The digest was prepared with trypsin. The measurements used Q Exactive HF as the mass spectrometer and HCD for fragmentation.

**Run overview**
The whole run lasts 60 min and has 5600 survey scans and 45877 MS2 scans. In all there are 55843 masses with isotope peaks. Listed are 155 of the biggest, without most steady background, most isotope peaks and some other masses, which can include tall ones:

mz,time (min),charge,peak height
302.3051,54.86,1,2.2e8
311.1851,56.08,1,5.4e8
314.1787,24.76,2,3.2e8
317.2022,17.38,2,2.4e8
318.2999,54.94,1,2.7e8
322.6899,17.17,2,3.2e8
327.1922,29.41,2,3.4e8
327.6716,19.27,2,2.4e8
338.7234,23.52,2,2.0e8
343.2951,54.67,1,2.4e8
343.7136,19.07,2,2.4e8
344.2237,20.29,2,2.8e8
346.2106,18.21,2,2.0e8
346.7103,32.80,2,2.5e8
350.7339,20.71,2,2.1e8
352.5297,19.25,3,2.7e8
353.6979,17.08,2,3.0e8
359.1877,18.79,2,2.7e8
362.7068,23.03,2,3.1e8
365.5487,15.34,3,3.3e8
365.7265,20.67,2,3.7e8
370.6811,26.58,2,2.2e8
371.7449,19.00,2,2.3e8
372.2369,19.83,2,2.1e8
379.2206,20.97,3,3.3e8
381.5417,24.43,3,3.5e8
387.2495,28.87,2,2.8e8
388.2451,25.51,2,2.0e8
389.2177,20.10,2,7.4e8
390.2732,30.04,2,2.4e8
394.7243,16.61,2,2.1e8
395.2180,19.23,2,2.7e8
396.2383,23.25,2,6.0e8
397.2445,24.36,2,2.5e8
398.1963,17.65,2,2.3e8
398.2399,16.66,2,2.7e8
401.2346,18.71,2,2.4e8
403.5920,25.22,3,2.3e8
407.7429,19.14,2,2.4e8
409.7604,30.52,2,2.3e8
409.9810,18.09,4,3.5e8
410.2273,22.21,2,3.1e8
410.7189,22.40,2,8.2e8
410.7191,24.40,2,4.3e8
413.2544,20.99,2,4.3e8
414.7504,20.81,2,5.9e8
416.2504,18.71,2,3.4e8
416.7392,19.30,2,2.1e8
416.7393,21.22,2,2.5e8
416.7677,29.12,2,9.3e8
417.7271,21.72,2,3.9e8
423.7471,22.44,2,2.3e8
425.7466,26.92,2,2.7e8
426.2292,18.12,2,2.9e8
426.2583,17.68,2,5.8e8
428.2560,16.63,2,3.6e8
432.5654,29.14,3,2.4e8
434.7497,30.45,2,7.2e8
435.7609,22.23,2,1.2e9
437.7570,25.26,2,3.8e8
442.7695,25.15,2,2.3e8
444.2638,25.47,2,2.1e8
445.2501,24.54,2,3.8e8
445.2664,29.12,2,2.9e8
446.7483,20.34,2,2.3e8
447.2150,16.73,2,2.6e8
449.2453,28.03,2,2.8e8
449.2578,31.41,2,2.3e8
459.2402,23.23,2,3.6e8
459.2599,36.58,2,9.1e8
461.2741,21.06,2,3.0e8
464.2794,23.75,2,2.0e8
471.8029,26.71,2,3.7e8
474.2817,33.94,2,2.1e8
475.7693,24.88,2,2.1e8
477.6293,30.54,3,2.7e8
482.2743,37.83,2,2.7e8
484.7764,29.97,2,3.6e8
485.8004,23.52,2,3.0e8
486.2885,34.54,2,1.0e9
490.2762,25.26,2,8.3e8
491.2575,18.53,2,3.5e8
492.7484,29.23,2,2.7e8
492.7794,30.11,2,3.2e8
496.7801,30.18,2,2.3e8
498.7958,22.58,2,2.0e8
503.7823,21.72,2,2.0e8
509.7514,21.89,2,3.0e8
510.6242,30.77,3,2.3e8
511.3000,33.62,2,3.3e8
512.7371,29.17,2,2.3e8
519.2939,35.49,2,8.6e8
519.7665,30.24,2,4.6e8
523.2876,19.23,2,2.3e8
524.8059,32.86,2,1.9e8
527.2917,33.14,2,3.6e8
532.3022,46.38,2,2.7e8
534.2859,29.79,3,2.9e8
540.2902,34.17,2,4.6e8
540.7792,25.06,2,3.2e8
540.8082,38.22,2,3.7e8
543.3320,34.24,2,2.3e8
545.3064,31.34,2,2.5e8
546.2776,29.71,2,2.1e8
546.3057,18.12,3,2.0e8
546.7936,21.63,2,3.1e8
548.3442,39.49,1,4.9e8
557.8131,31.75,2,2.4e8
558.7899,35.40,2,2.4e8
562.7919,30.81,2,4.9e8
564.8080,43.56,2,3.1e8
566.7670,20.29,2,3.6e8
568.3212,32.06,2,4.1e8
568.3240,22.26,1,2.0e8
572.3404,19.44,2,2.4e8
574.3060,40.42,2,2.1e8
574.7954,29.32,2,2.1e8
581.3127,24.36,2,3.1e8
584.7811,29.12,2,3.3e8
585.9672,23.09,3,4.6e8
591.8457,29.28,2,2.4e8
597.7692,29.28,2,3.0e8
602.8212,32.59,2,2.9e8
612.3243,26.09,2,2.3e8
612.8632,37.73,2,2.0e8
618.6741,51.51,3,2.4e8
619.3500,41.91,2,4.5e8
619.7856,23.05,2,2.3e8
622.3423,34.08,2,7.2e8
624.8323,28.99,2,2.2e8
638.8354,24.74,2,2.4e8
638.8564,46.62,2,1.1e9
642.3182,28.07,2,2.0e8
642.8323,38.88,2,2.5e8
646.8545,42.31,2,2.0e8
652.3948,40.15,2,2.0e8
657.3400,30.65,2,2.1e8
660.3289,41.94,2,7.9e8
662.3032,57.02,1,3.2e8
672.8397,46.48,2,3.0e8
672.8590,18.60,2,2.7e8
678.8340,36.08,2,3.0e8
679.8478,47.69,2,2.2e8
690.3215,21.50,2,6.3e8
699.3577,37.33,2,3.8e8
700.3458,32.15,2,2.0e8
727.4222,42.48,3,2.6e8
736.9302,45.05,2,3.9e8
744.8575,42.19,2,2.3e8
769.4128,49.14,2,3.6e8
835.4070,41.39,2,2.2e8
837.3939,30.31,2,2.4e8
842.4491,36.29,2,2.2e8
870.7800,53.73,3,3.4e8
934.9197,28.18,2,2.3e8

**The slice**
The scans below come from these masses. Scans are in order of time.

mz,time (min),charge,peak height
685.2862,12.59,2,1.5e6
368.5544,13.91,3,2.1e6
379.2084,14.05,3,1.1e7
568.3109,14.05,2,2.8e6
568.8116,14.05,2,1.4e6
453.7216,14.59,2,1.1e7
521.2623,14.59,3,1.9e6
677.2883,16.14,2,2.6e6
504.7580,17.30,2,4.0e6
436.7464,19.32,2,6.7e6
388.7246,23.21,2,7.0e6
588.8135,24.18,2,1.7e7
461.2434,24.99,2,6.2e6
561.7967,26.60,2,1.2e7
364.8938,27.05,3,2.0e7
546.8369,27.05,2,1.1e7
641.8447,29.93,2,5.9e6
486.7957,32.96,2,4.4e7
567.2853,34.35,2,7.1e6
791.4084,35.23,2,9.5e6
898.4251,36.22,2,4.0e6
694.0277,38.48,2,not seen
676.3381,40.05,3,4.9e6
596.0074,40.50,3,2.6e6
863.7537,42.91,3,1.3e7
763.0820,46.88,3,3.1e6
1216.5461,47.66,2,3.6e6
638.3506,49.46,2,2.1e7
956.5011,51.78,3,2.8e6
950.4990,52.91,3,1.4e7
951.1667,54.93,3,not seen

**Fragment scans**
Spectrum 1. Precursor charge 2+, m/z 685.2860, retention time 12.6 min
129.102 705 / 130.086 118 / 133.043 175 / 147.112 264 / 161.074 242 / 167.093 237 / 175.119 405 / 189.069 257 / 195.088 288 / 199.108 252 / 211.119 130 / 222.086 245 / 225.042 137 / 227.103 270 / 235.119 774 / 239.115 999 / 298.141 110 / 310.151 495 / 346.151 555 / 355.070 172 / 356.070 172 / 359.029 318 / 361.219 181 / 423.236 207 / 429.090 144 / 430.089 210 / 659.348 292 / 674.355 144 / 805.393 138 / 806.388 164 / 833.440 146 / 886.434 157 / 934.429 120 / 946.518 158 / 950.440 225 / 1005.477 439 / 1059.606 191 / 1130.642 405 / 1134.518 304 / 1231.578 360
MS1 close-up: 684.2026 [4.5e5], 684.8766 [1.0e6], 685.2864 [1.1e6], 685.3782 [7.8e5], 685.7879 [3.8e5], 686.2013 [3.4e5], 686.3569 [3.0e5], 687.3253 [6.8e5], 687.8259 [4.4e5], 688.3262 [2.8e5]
Peaks accounted for: y1 +R at 175.119; y7 at 659.348; y8 +M[Oxidation] at 806.388; y10 +GS at 950.440; b2 +GM at 189.069; y10-CH4SO at 886.434; a2 at 161.074; imm. C(cam) at 133.043
Top hit: GMAC[Carbamidomethyl]GSM[Oxidation]GPTTAGR [90%]
Probably mixed in: HPEAEMAQNSVR/2 at m/z 684.82, with b2 at 235.119; y3 at 361.219; y6 at 674.355; y9 at 1005.477; y10 at 1134.518; y11 at 1231.578

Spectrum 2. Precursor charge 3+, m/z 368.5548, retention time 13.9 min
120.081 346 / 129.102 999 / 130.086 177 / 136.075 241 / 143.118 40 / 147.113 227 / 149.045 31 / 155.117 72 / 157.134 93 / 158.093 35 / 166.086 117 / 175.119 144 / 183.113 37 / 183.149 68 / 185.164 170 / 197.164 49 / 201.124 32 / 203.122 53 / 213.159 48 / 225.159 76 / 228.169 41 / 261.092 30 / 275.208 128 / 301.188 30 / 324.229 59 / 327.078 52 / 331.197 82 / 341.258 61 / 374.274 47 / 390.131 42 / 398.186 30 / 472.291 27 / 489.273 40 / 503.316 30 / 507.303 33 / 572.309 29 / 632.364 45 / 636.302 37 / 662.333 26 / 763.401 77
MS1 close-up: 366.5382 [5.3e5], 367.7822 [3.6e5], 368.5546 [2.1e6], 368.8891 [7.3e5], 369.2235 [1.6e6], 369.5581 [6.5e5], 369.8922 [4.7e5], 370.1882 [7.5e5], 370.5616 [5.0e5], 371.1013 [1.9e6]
Peaks accounted for: y1 +K at 147.113; y2 +K at 275.208; y3 +V at 374.274; y4 +E at 503.316; y5 +E at 632.364; y6 +M at 763.401; b3 +KLV at 341.258; b4 +M at 472.291; y1-H2O at 129.102; y1-NH3 at 130.086; b2-NH3 at 225.159; b3-NH3 at 324.229; internal MEE at 390.131
Top hit: KLVMEEVKK [99%]

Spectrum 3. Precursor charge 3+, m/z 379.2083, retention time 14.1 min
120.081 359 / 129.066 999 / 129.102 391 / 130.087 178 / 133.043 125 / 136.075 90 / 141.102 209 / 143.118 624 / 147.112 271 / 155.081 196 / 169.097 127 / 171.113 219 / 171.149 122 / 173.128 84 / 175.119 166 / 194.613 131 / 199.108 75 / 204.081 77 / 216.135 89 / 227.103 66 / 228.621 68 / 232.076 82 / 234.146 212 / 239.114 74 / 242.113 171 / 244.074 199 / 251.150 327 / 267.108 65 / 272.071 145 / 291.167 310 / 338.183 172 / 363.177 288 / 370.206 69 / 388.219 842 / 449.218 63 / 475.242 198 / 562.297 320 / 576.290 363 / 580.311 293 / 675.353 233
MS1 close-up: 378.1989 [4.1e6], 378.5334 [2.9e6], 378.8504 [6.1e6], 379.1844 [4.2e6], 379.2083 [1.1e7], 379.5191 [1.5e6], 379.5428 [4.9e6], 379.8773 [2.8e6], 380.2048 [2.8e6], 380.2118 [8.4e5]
Peaks accounted for: y1 +K at 147.112; y2 +S at 234.146; y3 +G at 291.167; y4 +P at 388.219; y4++ at 194.613; b2 +LH at 251.150; b5 +ELS at 580.311; y1-H2O at 129.102; y1-NH3 at 130.087; y2-H2O at 216.135; y4-H2O at 370.206; b5-H2O at 562.297; internal PGS at 242.113
Top hit: LHELSPAPGSK [99%]

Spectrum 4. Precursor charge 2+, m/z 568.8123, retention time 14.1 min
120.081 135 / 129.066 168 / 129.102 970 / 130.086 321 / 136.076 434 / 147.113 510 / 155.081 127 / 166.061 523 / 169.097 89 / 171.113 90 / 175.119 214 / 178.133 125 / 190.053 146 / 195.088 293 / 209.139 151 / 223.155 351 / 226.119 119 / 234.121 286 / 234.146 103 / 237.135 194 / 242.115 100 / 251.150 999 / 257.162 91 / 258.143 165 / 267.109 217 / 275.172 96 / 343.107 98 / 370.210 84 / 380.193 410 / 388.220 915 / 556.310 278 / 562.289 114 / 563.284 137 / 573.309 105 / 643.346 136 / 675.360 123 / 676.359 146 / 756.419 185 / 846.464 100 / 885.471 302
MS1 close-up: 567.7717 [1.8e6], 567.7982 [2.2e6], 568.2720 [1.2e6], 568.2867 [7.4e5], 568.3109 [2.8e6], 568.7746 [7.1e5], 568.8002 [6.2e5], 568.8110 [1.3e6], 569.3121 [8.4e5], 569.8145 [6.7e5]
Peaks accounted for: y1 +K at 147.113; y2 +S at 234.146; y4 +PG at 388.220; y6 +PA at 556.310; y7 +S at 643.346; y8 +L at 756.419; y9 +E at 885.471; b2 +LH at 251.150; b3 +E at 380.193; y1-H2O at 129.102; y1-NH3 at 130.086; y4-H2O at 370.210; a2 at 223.155; internal PG at 155.081; internal PA at 169.097; internal APG at 226.119; internal PGS at 242.115; internal HE at 267.109
Top hit: LHELSPAPGSK picked at isotope +1 [99%]

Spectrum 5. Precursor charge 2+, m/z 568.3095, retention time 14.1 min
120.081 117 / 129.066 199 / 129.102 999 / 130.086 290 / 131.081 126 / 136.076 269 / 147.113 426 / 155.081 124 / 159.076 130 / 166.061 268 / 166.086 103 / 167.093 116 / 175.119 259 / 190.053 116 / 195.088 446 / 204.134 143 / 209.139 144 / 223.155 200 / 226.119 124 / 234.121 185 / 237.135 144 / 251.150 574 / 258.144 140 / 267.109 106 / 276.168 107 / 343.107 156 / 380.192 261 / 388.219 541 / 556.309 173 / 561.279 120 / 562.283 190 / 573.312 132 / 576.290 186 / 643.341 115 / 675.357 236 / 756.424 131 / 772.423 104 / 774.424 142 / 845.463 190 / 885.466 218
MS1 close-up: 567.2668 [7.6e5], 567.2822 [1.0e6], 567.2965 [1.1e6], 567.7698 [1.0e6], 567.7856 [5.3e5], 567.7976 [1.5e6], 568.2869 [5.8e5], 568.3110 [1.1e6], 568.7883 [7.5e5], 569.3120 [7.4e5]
Same neutral mass as scan 3, at another charge and at about the same time. Recurring here: scan 3's b2, y1 and y4.
Peaks accounted for: y1 +K at 147.113; y4 +PGS at 388.219; y6 +PA at 556.309; y7 +S at 643.341; y8 +L at 756.424; y9 +E at 885.466; b2 +LH at 251.150; b3 +E at 380.192; y1-H2O at 129.102; y1-NH3 at 130.086; a2 at 223.155; internal APG at 226.119
Top hit: LHELSPAPGSK [99%]

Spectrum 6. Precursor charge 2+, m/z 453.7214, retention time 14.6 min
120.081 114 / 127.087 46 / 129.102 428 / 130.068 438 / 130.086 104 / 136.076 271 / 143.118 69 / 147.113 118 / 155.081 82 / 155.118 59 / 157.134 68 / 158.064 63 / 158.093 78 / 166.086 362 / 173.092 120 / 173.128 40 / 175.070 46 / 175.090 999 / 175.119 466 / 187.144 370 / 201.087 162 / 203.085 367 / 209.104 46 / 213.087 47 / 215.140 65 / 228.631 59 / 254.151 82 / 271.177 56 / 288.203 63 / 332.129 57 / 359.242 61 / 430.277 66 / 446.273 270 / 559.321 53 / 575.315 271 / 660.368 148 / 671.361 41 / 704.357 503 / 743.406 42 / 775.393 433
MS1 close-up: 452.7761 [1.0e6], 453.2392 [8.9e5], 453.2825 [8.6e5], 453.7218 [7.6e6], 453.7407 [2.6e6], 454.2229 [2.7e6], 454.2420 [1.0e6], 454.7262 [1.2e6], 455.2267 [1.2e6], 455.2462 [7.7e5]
Peaks accounted for: y1 +R at 175.119; y2 +I at 288.203; y3 +A at 359.242; y4 +S at 446.273; y5 +E at 575.315; y6 +E at 704.357; y7 +A at 775.393; b2 +MA at 203.085; b3 +E at 332.129; y1-NH3 at 158.093; y2-NH3 at 271.177; a2 at 175.090; internal AE-CO at 173.092; internal AE at 201.087
Top hit: MAEESAIR [99%]

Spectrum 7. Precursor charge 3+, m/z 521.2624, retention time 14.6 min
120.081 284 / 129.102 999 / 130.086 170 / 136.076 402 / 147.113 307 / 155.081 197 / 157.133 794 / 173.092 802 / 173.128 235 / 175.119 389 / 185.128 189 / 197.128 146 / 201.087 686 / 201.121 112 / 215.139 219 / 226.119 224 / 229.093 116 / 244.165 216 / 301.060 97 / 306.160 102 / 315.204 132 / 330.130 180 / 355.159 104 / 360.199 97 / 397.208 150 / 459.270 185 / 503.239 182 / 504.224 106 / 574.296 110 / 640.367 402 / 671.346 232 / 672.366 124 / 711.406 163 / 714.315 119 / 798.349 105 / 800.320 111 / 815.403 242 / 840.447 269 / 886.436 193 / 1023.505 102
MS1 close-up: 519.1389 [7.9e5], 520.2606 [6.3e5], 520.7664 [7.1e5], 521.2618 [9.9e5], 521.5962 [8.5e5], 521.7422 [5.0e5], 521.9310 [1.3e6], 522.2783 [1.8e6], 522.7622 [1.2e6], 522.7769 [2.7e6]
Peaks accounted for: y1 +R at 175.119; y3 +QG at 360.199; y4 +V at 459.270; y5 +D at 574.296; y6 +P at 671.346; y8 +GS at 815.403; y9 +A at 886.436; y10 +H at 1023.505; b2 +AL at 185.128; a2 at 157.133; internal PQE at 355.159
Top hit: ALPQEHAGSPDVQGR [99%]

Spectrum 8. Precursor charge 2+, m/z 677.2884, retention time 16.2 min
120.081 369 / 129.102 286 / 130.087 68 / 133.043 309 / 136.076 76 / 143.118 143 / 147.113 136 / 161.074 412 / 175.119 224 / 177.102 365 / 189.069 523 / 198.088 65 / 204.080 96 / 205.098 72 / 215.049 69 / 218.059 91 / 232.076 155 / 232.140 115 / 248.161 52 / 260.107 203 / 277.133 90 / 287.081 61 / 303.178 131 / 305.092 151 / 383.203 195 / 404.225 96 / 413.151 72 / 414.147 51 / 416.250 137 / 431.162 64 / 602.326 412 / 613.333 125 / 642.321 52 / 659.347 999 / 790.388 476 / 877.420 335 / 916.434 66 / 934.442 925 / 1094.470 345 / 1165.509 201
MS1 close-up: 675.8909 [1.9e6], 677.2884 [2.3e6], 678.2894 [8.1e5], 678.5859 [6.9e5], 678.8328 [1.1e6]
Compared with scan 1, the neutral mass is about 16.00 Da lighter. Shared peaks include scan 1's b2, y1 and y7. Moved by the same mass: that scan's y8 to 790.388, y10 to 934.442.
Peaks accounted for: y1 +R at 175.119; y2 +G at 232.140; y3 +A at 303.178; y4 +T at 404.225; y6 +PT at 602.326; y7 +G at 659.347; y8 +M at 790.388; y9 +S at 877.420; y10 +G at 934.442; y11 +C[Carbamidomethyl] at 1094.470; y12 +A at 1165.509; b2 +GM at 189.069; b3 +A at 260.107; y7-NH3 at 642.321; y10-H2O at 916.434; a2 at 161.074; internal AC[Carbamidomethyl]-CO at 204.080; internal C[Carbamidomethyl]G at 218.059; internal AC[Carbamidomethyl] at 232.076; internal C[Carbamidomethyl]GS-H2O at 287.081; internal C[Carbamidomethyl]GS at 305.092; imm. C(cam) at 133.043
Top hit: GMAC[Carbamidomethyl]GSMGPTTAGR [99%]

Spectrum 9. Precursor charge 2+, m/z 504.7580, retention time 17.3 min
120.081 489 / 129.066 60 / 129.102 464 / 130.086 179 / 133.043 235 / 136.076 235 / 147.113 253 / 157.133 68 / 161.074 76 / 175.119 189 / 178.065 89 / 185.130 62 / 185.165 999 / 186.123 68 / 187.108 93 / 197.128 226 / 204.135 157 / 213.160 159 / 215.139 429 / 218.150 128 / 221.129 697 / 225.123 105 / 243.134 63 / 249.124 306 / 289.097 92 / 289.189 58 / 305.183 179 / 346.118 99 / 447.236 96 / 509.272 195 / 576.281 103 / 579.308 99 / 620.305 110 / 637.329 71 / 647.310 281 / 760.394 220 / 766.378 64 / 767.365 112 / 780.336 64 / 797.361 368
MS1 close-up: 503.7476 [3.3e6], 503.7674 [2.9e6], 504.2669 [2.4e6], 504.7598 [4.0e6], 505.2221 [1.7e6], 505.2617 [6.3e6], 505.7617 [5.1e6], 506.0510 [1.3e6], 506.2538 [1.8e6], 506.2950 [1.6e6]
Peaks accounted for: y1 +R at 175.119; y4 +GNT at 447.236; y5 +E at 576.281; y6 +A at 647.310; y7 +I at 760.394; b2 +TF at 249.124; a2 at 221.129; imm. F at 120.081
Top hit: TFIAEGNTR [85%]

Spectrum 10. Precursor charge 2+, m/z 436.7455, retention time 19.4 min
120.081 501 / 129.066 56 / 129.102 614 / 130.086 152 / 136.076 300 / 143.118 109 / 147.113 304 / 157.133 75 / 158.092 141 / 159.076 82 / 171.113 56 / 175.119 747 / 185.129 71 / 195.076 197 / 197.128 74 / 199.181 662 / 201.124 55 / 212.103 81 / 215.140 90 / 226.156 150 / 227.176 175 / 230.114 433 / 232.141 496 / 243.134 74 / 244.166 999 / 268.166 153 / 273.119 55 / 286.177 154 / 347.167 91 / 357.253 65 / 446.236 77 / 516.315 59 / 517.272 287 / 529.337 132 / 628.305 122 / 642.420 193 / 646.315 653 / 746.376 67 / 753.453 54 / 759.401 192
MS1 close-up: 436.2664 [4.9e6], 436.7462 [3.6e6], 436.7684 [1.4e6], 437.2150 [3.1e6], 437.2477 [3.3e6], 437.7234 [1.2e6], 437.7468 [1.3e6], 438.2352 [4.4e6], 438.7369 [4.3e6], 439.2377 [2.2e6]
Peaks accounted for: y1 +K at 147.113; y4 +QQN at 517.272; y5 +E at 646.315; y6 +L at 759.401; b2 +LL at 227.176; y1-H2O at 129.102; y1-NH3 at 130.086; y5-H2O at 628.305; a2 at 199.181
Top hit: LLEQQNK [95%]

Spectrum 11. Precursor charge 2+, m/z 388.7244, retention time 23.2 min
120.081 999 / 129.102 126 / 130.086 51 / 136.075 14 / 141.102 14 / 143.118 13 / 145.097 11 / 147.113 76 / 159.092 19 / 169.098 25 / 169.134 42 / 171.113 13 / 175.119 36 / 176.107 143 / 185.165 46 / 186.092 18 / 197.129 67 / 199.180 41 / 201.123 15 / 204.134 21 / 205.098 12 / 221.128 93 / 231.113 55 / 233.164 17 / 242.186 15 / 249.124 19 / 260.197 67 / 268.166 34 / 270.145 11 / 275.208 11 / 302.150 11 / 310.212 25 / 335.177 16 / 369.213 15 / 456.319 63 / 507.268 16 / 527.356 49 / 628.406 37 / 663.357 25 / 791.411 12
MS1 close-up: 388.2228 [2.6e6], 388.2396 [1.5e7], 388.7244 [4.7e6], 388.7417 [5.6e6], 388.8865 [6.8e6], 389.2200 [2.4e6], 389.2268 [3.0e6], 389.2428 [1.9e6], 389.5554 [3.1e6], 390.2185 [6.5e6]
Peaks accounted for: y1 +R at 175.119; y4 +NFA at 507.268; y6 +GV at 663.357; b2 +LG at 171.113; a2 at 143.118; a3 at 242.186; imm. F at 120.081
Top hit: LGVNFAR [35%]; ISAPM[Oxidation]LK picked at isotope +1 [20%]

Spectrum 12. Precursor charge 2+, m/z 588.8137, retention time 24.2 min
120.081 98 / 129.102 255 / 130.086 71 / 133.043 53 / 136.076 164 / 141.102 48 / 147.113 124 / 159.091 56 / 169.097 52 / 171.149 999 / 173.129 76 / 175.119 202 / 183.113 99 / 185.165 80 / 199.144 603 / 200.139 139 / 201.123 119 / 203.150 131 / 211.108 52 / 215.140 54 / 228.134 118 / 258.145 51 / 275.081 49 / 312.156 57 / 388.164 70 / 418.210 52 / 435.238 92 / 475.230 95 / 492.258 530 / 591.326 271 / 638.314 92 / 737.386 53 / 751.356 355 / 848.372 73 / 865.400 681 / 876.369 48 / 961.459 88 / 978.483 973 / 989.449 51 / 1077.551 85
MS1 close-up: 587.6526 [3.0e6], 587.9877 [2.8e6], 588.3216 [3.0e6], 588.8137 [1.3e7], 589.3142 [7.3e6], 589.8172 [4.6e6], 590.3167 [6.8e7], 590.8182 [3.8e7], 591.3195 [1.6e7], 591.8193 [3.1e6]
Peaks accounted for: y1 +R at 175.119; y3 +PY at 435.238; y4 +G at 492.258; y5 +V at 591.326; y6 +C[Carbamidomethyl] at 751.356; y7 +N at 865.400; y8 +L at 978.483; y9 +V at 1077.551; b2 +VV at 199.144; y3-NH3 at 418.210; y4-NH3 at 475.230; y7-NH3 at 848.372; y8-NH3 at 961.459; a2 at 171.149; internal LN-CO at 200.139; internal LN at 228.134; internal NC[Carbamidomethyl] at 275.081; internal LNC[Carbamidomethyl] at 388.164; imm. C(cam) at 133.043; imm. Y at 136.076
Top hit: VVLNC[Carbamidomethyl]VGPYR [99%]

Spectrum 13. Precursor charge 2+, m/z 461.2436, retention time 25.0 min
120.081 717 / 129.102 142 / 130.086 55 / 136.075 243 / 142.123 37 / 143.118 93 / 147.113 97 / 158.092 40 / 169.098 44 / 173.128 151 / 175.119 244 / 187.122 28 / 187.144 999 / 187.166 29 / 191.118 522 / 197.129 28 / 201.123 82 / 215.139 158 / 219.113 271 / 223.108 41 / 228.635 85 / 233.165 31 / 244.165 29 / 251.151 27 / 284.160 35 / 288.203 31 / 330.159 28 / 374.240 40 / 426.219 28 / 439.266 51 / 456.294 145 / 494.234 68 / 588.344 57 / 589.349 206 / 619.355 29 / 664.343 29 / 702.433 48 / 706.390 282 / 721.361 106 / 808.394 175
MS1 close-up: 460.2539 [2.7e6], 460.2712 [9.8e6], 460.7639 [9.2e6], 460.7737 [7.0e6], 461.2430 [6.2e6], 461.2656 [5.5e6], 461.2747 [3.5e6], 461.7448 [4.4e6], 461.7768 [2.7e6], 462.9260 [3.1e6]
Peaks accounted for: y1 +R at 175.119; y4 +FGD at 494.234; y6 +GI at 664.343; y7 +G at 721.361; y8 +S at 808.394; b2 +IS at 201.123; y1-NH3 at 158.092; a2 at 173.128; imm. F at 120.081
Top hit: ISGGIFGDR [99%]

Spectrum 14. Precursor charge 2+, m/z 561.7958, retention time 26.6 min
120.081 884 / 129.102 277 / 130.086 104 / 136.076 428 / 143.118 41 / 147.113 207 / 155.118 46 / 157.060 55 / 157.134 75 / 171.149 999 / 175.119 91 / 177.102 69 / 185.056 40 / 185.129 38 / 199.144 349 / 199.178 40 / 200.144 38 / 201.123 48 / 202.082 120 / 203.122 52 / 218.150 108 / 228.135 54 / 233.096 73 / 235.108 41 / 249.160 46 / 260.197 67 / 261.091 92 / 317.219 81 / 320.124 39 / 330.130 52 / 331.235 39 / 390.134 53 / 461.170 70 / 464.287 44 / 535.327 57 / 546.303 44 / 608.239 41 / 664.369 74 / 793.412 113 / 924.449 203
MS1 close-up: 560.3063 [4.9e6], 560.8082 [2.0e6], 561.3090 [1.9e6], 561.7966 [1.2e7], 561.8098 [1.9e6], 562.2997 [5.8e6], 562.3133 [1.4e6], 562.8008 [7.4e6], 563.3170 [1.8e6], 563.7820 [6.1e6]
Peaks accounted for: y1 +K at 147.113; y2 +A at 218.150; y3 +V at 317.219; y4 +F at 464.287; y5 +A at 535.327; y6 +E at 664.369; y7 +E at 793.412; y8 +M at 924.449; b2 +VV at 199.144; y1-H2O at 129.102; y1-NH3 at 130.086; y2-NH3 at 201.123; a2 at 171.149; internal ME-CO at 233.096; internal ME at 261.091; internal EEA at 330.130; internal MEE at 390.134; internal MEEA at 461.170; imm. F at 120.081
Top hit: VVMEEAFVAK [99%]

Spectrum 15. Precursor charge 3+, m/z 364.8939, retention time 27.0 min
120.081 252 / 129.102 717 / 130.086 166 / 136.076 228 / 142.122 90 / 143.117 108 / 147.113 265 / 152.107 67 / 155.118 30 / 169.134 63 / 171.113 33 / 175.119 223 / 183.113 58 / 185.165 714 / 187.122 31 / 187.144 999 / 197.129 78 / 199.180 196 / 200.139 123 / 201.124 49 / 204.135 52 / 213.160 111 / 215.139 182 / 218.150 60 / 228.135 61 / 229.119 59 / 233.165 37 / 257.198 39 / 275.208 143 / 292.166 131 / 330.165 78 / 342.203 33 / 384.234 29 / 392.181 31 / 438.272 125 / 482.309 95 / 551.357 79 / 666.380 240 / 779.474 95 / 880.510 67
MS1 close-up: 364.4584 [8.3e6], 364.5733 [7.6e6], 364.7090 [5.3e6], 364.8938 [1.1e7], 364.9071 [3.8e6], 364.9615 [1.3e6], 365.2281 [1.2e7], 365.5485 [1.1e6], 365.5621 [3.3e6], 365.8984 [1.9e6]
Peaks accounted for: y1 +K at 147.113; y2 +K at 275.208; y3 +Y at 438.272; y4 +L at 551.357; y5 +D at 666.380; y6 +L at 779.474; y7 +T at 880.510; b2 +VL at 213.160; y1-H2O at 129.102; y1-NH3 at 130.086; y2-H2O at 257.198; a2 at 185.165; internal TLD at 330.165; internal LDL at 342.203; internal DLY at 392.181; imm. Y at 136.076
Top hit: VLTLDLYKK [99%]

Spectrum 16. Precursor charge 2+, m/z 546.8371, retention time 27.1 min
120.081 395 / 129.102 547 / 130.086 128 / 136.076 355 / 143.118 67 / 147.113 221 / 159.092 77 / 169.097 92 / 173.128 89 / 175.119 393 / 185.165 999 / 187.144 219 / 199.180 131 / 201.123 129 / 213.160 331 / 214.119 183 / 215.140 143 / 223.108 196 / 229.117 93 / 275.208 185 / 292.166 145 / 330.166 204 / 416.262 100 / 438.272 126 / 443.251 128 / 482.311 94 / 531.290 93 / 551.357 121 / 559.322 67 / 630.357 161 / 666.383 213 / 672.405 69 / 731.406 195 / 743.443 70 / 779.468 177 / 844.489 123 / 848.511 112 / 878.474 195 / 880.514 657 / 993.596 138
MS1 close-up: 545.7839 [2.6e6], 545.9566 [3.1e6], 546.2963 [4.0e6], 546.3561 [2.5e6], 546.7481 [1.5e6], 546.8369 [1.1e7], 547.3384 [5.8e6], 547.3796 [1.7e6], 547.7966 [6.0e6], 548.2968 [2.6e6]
The same neutral mass as scan 15, in a different charge state and at about the same time. Recurring here: scan 15's b2, y1, y2, y3, y4, y5, y6 and y7.
Peaks accounted for: y1 +K at 147.113; y2 +K at 275.208; y3 +Y at 438.272; y4 +L at 551.357; y5 +D at 666.383; y6 +L at 779.468; y7 +T at 880.514; y8 +L at 993.596; b2 +VL at 213.160; y1-H2O at 129.102; y1-NH3 at 130.086; a2 at 185.165; internal LT-CO at 187.144; internal LD-CO at 201.123; internal LT at 215.140; internal LD at 229.117; internal YK at 292.166; internal TLD at 330.166; internal LTLD at 443.251; imm. Y at 136.076
Top hit: VLTLDLYKK [99%]
Probably mixed in: VNFTVDQIR/2 at m/z 546.30, with y1 at 175.119; b2 at 214.119; y3 at 416.262; y4 at 531.290; y5 at 630.357; y6 at 731.406; y7 at 878.474

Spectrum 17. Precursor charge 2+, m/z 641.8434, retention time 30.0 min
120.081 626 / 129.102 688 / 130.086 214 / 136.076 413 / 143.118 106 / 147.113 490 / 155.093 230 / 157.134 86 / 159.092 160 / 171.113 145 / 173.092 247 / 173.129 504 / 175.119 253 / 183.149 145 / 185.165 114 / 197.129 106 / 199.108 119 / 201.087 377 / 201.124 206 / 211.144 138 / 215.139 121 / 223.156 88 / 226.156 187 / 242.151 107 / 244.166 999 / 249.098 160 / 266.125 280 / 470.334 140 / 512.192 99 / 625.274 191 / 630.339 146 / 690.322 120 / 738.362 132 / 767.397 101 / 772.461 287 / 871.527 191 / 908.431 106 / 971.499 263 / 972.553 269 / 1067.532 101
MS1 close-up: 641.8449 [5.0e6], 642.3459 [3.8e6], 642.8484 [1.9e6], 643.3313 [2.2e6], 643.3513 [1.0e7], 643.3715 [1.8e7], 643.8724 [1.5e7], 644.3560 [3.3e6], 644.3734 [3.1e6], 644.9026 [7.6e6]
Peaks accounted for: y1 +K at 147.113; y2 +P at 244.166; b2 +HQ at 266.125; b4 +MD at 512.192; b5 +I at 625.274; b6 +L at 738.362; y1-H2O at 129.102; y1-NH3 at 130.086; y2-H2O at 226.156; b2-NH3 at 249.098; b8-H2O at 908.431
Top hit: HQMDILSTLPK [99%]

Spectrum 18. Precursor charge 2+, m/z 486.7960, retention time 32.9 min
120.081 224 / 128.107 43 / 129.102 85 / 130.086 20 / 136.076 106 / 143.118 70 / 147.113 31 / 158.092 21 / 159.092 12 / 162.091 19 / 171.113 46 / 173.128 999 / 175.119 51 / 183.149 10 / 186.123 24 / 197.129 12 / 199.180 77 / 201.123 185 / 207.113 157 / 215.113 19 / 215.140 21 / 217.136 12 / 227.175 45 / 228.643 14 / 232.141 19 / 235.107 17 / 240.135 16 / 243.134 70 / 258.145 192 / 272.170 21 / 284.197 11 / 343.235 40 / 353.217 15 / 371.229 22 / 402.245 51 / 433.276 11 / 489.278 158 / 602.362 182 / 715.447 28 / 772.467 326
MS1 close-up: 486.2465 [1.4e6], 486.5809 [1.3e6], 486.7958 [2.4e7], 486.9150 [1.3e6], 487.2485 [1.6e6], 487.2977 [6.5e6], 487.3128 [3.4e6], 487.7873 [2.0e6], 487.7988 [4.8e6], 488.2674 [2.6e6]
Peaks accounted for: y1 +R at 175.119; y2 +G at 232.141; y4 +GI at 402.245; y5 +S at 489.278; y6 +L at 602.362; y7 +L at 715.447; y8 +G at 772.467; b2 +SI at 201.123; b3 +G at 258.145; b4 +L at 371.229; y1-NH3 at 158.092; y2-NH3 at 215.113; b3-H2O at 240.135; b4-H2O at 353.217; a2 at 173.128; a4 at 343.235; internal IG-CO at 143.118; internal IG at 171.113; internal LL-CO at 199.180; internal LL at 227.175; internal IGL at 284.197
Top hit: SIGLLSGIGR [99%]

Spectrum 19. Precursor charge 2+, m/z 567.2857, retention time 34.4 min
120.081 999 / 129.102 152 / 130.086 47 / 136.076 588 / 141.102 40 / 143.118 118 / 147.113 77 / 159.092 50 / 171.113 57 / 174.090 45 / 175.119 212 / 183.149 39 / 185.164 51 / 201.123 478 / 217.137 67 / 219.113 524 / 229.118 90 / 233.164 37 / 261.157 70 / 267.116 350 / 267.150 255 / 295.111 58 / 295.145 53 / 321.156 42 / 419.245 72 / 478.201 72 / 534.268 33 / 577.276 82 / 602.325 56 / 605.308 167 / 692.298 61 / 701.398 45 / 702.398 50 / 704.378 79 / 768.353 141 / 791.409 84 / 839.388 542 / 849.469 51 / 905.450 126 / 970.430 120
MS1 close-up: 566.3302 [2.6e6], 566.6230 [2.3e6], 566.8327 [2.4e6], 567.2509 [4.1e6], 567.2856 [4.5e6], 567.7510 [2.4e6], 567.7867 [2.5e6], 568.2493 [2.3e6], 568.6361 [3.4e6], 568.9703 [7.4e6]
Peaks accounted for: y1 +R at 175.119; y3 +ML at 419.245; y4 +D at 534.268; y5 +A at 605.308; y6 +V at 704.378; y7 +S at 791.409; y8 +N at 905.450; b2 +DI at 229.118; a2 at 201.123
Top hit: DINSVADMLR [99%]

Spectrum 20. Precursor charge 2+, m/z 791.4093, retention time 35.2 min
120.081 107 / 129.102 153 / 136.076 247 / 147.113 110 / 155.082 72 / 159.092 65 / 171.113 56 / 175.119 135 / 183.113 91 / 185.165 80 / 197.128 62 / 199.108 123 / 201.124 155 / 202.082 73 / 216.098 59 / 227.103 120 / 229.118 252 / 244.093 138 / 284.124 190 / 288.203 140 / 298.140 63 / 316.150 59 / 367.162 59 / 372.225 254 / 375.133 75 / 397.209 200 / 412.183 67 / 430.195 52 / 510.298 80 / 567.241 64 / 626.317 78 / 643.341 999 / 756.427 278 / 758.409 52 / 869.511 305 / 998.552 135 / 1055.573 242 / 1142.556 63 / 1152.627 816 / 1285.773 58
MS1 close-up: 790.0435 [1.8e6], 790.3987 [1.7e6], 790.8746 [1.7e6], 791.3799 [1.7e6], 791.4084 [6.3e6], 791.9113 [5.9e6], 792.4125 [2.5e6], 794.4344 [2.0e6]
Peaks accounted for: y1 +R at 175.119; y2 +L at 288.203; y5 +PEE at 643.341; y6 +I at 756.427; y7 +L at 869.511; y8 +E at 998.552; y9 +G at 1055.573; y10 +P at 1152.627; b2 +LD at 229.118; b3 +S at 316.150; b4 +N at 430.195; y5-NH3 at 626.317; b3-H2O at 298.140; b4-H2O at 412.183; b6-NH3 at 567.241; a2 at 201.124; internal PG at 155.082; internal PE-CO at 199.108; internal SN at 202.082; internal PE at 227.103; internal PGE at 284.124; internal PGEL at 397.209
Top hit: LDSNPGELIPEELR [99%]

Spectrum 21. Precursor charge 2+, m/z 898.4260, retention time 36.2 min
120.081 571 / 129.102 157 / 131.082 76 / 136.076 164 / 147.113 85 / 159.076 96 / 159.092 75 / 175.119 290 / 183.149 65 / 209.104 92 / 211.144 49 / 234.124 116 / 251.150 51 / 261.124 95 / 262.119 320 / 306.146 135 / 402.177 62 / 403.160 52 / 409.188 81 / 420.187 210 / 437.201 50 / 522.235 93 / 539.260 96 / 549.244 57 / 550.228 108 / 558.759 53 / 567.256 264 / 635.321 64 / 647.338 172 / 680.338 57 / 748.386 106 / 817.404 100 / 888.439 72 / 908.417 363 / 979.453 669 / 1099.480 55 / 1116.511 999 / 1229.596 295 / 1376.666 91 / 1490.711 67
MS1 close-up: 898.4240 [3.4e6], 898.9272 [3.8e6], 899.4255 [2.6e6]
Peaks accounted for: y1 +R at 175.119; y3 +MM at 437.201; y5 +PI at 647.338; y6 +T at 748.386; y7 +C[Carbamidomethyl] at 908.417; y8 +A at 979.453; y9 +H at 1116.511; y9++ at 558.759; y10 +I at 1229.596; y11 +F at 1376.666; b2 +SA at 159.076; b3 +F at 306.146; b4 +N at 420.187; b5 +F at 567.256; b6 +I at 680.338; b7 +H at 817.404; b8 +A at 888.439; y9-NH3 at 1099.480; b4-H2O at 402.177; b4-NH3 at 403.160; b5-H2O at 549.244; b5-NH3 at 550.228; a2 at 131.082; a5 at 539.260; internal PI-CO at 183.149; internal HA at 209.104; internal PI at 211.144; internal FN-CO at 234.124; internal IH at 251.150; internal FN at 262.119; internal FNF at 409.188; imm. F at 120.081
Top hit: SAFNFIHAC[Carbamidomethyl]TPIMMR [99%]

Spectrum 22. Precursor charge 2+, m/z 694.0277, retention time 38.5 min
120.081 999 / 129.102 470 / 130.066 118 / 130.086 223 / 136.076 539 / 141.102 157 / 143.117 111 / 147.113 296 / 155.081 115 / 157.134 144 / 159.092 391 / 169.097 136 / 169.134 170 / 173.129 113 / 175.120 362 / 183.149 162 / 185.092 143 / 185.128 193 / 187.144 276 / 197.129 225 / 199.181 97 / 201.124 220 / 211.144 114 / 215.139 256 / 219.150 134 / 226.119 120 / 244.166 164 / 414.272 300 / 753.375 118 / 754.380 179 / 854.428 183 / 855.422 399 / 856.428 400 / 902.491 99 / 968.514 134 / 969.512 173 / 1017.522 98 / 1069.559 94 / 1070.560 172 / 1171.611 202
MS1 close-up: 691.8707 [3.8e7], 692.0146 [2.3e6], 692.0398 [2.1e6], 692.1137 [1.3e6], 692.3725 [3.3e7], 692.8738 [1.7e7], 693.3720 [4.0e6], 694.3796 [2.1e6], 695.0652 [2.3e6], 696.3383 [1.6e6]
Peaks accounted for: none
Top hit: no reliable match

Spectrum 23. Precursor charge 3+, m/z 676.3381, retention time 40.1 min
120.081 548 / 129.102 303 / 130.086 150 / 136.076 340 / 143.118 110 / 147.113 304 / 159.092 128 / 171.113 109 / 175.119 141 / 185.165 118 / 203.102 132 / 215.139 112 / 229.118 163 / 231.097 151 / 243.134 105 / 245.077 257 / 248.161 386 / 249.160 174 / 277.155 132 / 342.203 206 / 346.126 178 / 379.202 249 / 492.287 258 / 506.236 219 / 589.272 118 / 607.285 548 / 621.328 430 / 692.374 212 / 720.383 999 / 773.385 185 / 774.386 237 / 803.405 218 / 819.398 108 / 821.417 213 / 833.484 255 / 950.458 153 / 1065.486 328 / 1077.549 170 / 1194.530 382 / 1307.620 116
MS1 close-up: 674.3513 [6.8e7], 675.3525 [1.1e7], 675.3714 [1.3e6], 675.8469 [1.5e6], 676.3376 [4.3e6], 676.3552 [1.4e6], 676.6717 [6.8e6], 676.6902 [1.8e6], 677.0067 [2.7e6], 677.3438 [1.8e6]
Peaks accounted for: y1 +K at 147.113; y2 +T at 248.161; y3 +M at 379.202; y4 +L at 492.287; y5 +E at 621.328; y7 +LV at 833.484; y9 +DE at 1077.549; b4 at 506.236; b5 +T at 607.285; b7 +IT at 821.417; b8 +E at 950.458; b9 +D at 1065.486; b10 +E at 1194.530; b11 +L at 1307.620; y1-H2O at 129.102; y1-NH3 at 130.086; b5-H2O at 589.272; b7-H2O at 803.405; internal TE-CO at 203.102; internal TI at 215.139; internal VE at 229.118; internal TE at 231.097; internal EL at 243.134; internal ED at 245.077; internal ELV at 342.203; internal TED at 346.126; imm. F at 120.081
Top hit: FRSDTITEDELVELMTK [99%]

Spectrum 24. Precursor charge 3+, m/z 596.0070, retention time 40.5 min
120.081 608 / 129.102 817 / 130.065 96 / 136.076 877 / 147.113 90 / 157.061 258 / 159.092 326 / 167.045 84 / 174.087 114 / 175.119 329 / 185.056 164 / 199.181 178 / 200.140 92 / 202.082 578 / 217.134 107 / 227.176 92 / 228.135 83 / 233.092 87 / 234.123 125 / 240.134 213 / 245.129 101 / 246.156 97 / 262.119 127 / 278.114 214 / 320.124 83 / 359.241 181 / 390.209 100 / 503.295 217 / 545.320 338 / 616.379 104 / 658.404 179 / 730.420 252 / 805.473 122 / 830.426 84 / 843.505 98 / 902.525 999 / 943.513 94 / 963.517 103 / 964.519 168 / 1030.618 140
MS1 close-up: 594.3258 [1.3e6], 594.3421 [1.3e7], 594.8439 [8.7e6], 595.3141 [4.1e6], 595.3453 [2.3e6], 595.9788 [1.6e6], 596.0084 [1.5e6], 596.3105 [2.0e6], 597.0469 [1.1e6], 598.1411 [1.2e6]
Peaks accounted for: y1 +R at 175.119; y3 +TN at 390.209; y4 +L at 503.295; y5 +I at 616.379; y6 +N at 730.420; y7 +I at 843.505; b8 at 830.426; b9 +I at 943.513
Top hit: TKGVDEVTIINILTNR [90%]

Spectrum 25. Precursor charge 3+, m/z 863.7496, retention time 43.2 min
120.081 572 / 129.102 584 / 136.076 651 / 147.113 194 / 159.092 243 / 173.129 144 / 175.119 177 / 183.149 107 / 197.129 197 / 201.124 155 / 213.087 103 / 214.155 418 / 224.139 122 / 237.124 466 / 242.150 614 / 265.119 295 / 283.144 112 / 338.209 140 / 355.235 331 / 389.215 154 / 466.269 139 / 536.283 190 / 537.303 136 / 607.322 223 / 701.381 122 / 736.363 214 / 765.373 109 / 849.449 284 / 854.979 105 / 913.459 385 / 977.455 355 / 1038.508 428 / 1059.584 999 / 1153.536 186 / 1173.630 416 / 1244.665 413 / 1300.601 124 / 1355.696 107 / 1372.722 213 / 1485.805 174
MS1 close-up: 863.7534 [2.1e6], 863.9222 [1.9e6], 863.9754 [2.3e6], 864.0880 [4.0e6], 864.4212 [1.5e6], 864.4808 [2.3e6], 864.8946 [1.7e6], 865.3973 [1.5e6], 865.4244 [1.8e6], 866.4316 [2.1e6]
Peaks accounted for: none
Top hit: no confident match

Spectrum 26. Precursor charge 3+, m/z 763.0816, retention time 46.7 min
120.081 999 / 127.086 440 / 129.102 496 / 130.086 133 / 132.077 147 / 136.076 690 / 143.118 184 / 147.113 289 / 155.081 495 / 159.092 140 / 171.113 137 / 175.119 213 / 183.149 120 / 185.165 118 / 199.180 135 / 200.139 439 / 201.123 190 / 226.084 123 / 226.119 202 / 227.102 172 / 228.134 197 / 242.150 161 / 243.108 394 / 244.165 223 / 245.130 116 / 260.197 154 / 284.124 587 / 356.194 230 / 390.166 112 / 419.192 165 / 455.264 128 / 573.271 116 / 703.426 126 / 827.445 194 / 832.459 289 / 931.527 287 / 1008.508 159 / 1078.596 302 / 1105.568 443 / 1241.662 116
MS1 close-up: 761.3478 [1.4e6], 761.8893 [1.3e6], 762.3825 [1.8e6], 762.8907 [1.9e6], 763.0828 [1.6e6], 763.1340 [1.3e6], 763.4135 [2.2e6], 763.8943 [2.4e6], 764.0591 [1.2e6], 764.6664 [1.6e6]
Peaks accounted for: y1 +K at 147.113; y2 +P at 244.165; y9 at 1008.508; y10 +P at 1105.568; b2 +NQ at 243.108; b3 +I at 356.194; b4 +V at 455.264; b8 at 827.445; y1-H2O at 129.102; y1-NH3 at 130.086; b2-NH3 at 226.084; internal PAG at 226.119; internal AGI at 242.150; imm. F at 120.081
Top hit: NQIVFPAGILQPPFFSASQPK picked at isotope +1 [90%]

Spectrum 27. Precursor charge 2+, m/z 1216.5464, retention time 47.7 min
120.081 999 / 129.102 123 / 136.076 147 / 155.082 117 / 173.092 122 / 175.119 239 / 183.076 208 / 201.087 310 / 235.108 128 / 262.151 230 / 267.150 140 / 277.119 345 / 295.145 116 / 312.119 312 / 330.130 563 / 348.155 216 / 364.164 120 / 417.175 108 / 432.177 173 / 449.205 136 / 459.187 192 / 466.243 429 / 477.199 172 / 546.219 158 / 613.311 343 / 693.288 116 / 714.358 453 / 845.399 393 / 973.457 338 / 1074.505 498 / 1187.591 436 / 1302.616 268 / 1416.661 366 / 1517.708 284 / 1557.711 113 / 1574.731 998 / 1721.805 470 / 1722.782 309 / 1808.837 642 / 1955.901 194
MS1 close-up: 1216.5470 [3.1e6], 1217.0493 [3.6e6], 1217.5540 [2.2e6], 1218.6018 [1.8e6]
Peaks accounted for: none
Top hit: unknown

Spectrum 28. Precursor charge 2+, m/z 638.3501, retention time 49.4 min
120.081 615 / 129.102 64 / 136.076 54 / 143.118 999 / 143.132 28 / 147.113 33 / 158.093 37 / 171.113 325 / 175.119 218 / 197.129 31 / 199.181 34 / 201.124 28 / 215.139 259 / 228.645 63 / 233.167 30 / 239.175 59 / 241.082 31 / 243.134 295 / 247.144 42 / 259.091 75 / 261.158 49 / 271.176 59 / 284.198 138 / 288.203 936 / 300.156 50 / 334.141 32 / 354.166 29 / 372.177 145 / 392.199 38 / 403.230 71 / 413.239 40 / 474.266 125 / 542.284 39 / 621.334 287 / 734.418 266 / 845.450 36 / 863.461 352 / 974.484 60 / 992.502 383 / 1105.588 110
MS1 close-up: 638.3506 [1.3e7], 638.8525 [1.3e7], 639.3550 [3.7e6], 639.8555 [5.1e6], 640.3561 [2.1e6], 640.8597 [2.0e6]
Peaks accounted for: y1 +R at 175.119; y2 +L at 288.203; y3 +D at 403.230; y4 +A at 474.266; y5 +F at 621.334; y6 +L at 734.418; y7 +E at 863.461; y8 +E at 992.502; y9 +I at 1105.588; b2 +GI at 171.113; b3 +I at 284.198; b4 +E at 413.239; b5 +E at 542.284; y1-NH3 at 158.093; y2-NH3 at 271.176; y7-H2O at 845.450; a2 at 143.118; internal IE-CO at 215.139; internal LF-CO at 233.167; internal EE-H2O at 241.082; internal IE at 243.134; internal EE at 259.091; internal LF at 261.158; internal ADL at 300.156; internal FAD at 334.141; internal IEE-H2O at 354.166; internal IEE at 372.177; imm. F at 120.081
Top hit: GIIEELFADLR [99%]

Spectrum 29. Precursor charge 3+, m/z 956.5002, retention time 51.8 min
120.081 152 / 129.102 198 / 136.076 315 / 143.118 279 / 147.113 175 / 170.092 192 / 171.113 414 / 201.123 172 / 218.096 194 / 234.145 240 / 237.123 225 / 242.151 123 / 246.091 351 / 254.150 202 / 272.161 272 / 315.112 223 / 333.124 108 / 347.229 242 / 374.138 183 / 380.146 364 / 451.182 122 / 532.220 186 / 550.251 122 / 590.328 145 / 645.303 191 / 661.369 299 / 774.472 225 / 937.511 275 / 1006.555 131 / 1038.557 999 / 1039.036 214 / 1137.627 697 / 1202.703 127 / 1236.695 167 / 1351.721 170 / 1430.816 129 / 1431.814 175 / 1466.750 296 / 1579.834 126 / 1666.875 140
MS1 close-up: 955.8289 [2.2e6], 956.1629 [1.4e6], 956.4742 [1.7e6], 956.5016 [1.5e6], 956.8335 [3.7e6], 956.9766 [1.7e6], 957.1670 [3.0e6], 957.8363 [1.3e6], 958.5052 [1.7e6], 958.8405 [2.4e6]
Peaks accounted for: y1 +K at 147.113; y2 +S at 234.145; y3 +L at 347.229; y11 at 1202.703; y13 +EV at 1430.816; b2 +VA at 171.113; b3 +T at 272.161; b5 +YD at 550.251; y1-H2O at 129.102; b3-H2O at 254.150; a2 at 143.118; internal PEM[Oxidation] at 374.138; internal TYD at 380.146; internal ATYD at 451.182; imm. Y at 136.076; y13 iso1 at 1431.814
Top hit: VATYDLQPEM[Oxidation]SAIEVTDKVVEAILSK picked at isotope +2 [90%]

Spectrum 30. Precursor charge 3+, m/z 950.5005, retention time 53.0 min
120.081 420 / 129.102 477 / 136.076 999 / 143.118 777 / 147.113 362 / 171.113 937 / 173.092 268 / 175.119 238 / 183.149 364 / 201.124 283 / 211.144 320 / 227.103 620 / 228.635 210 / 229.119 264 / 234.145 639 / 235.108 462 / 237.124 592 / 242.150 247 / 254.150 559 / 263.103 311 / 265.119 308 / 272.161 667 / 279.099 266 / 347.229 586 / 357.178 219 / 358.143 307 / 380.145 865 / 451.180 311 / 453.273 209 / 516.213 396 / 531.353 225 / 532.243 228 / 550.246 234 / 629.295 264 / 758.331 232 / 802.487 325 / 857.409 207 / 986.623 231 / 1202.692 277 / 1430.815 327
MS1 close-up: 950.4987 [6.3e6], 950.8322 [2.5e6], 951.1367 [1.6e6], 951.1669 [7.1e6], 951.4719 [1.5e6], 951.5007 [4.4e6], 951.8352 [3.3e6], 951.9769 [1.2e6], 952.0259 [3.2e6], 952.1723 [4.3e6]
Peaks accounted for: y1 +K at 147.113; y2 +S at 234.145; y3 +L at 347.229; y5 +AI at 531.353; y9 at 986.623; y11 +TD at 1202.692; y13 +EV at 1430.815; b2 +VA at 171.113; b3 +T at 272.161; b5 +YD at 550.246; y1-H2O at 129.102; b3-H2O at 254.150; b5-H2O at 532.243; a2 at 143.118; internal AT at 173.092; internal VT at 201.124; internal PE at 227.103; internal DL at 229.119; internal TY-CO at 237.124; internal LQ at 242.150; internal TY at 265.119; internal YD at 279.099; internal DLQ at 357.178; internal PEM at 358.143; internal TYD at 380.145; internal ATYD at 451.180; internal PEMSA at 516.213; internal PEMSAI at 629.295; imm. Y at 136.076
Top hit: VATYDLQPEMSAIEVTDKVVEAILSK [90%]

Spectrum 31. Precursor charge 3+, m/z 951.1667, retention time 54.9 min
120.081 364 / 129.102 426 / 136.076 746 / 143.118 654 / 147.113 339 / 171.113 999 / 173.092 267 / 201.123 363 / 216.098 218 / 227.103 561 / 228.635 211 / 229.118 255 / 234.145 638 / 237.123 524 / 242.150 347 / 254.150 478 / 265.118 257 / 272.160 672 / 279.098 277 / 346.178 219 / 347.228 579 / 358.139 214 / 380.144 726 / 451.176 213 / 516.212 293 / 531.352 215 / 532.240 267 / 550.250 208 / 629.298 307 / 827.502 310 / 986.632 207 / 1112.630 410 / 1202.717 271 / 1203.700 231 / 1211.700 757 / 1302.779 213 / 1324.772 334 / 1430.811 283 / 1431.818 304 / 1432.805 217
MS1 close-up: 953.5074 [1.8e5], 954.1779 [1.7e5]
Peaks accounted for: y1 +K at 147.113; y2 +S at 234.145; y3 +L at 347.228; y5 +AI at 531.352; y9 at 986.632; y13 at 1430.811; b2 +VA at 171.113; b3 +T at 272.160; b5 +YD at 550.250; y1-H2O at 129.102; b3-H2O at 254.150; b5-H2O at 532.240; a2 at 143.118; internal AT at 173.092; internal VT at 201.123; internal PE at 227.103; internal DL at 229.118; internal TY-CO at 237.123; internal LQ at 242.150; internal TY at 265.118; internal YD at 279.098; internal TYD at 380.144; internal PEMSA at 516.212; internal PEMSAI at 629.298; imm. Y at 136.076; y13 iso1 at 1431.818
Top hit: VATYDLQPEMSAIEVTDKVVEAILSK picked at isotope +2 [90%]

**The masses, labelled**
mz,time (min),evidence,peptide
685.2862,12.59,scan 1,GMAC[Carbamidomethyl]GSM[Oxidation]GPTTAGR
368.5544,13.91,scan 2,KLVMEEVKK
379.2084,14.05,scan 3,LHELSPAPGSK
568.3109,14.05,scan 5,LHELSPAPGSK
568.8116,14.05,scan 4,LHELSPAPGSK picked at isotope +1
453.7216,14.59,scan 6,MAEESAIR
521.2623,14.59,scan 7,ALPQEHAGSPDVQGR
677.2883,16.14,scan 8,GMAC[Carbamidomethyl]GSMGPTTAGR
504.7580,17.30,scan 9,TFIAEGNTR
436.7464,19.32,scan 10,LLEQQNK
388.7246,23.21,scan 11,LGVNFAR (only a guess)
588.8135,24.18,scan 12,VVLNC[Carbamidomethyl]VGPYR
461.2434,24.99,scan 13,ISGGIFGDR
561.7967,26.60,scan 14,VVMEEAFVAK
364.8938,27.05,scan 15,VLTLDLYKK
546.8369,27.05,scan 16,VLTLDLYKK
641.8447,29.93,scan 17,HQMDILSTLPK
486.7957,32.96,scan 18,SIGLLSGIGR
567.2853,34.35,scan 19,DINSVADMLR
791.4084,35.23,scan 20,LDSNPGELIPEELR
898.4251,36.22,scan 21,SAFNFIHAC[Carbamidomethyl]TPIMMR
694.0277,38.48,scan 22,unknown
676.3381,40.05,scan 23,FRSDTITEDELVELMTK
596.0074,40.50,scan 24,TKGVDEVTIINILTNR
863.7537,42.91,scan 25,unknown
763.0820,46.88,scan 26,NQIVFPAGILQPPFFSASQPK picked at isotope +1
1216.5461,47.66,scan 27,unknown
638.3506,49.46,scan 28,GIIEELFADLR
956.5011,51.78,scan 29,VATYDLQPEM[Oxidation]SAIEVTDKVVEAILSK picked at isotope +2
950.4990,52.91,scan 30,VATYDLQPEMSAIEVTDKVVEAILSK
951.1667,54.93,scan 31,VATYDLQPEMSAIEVTDKVVEAILSK picked at isotope +2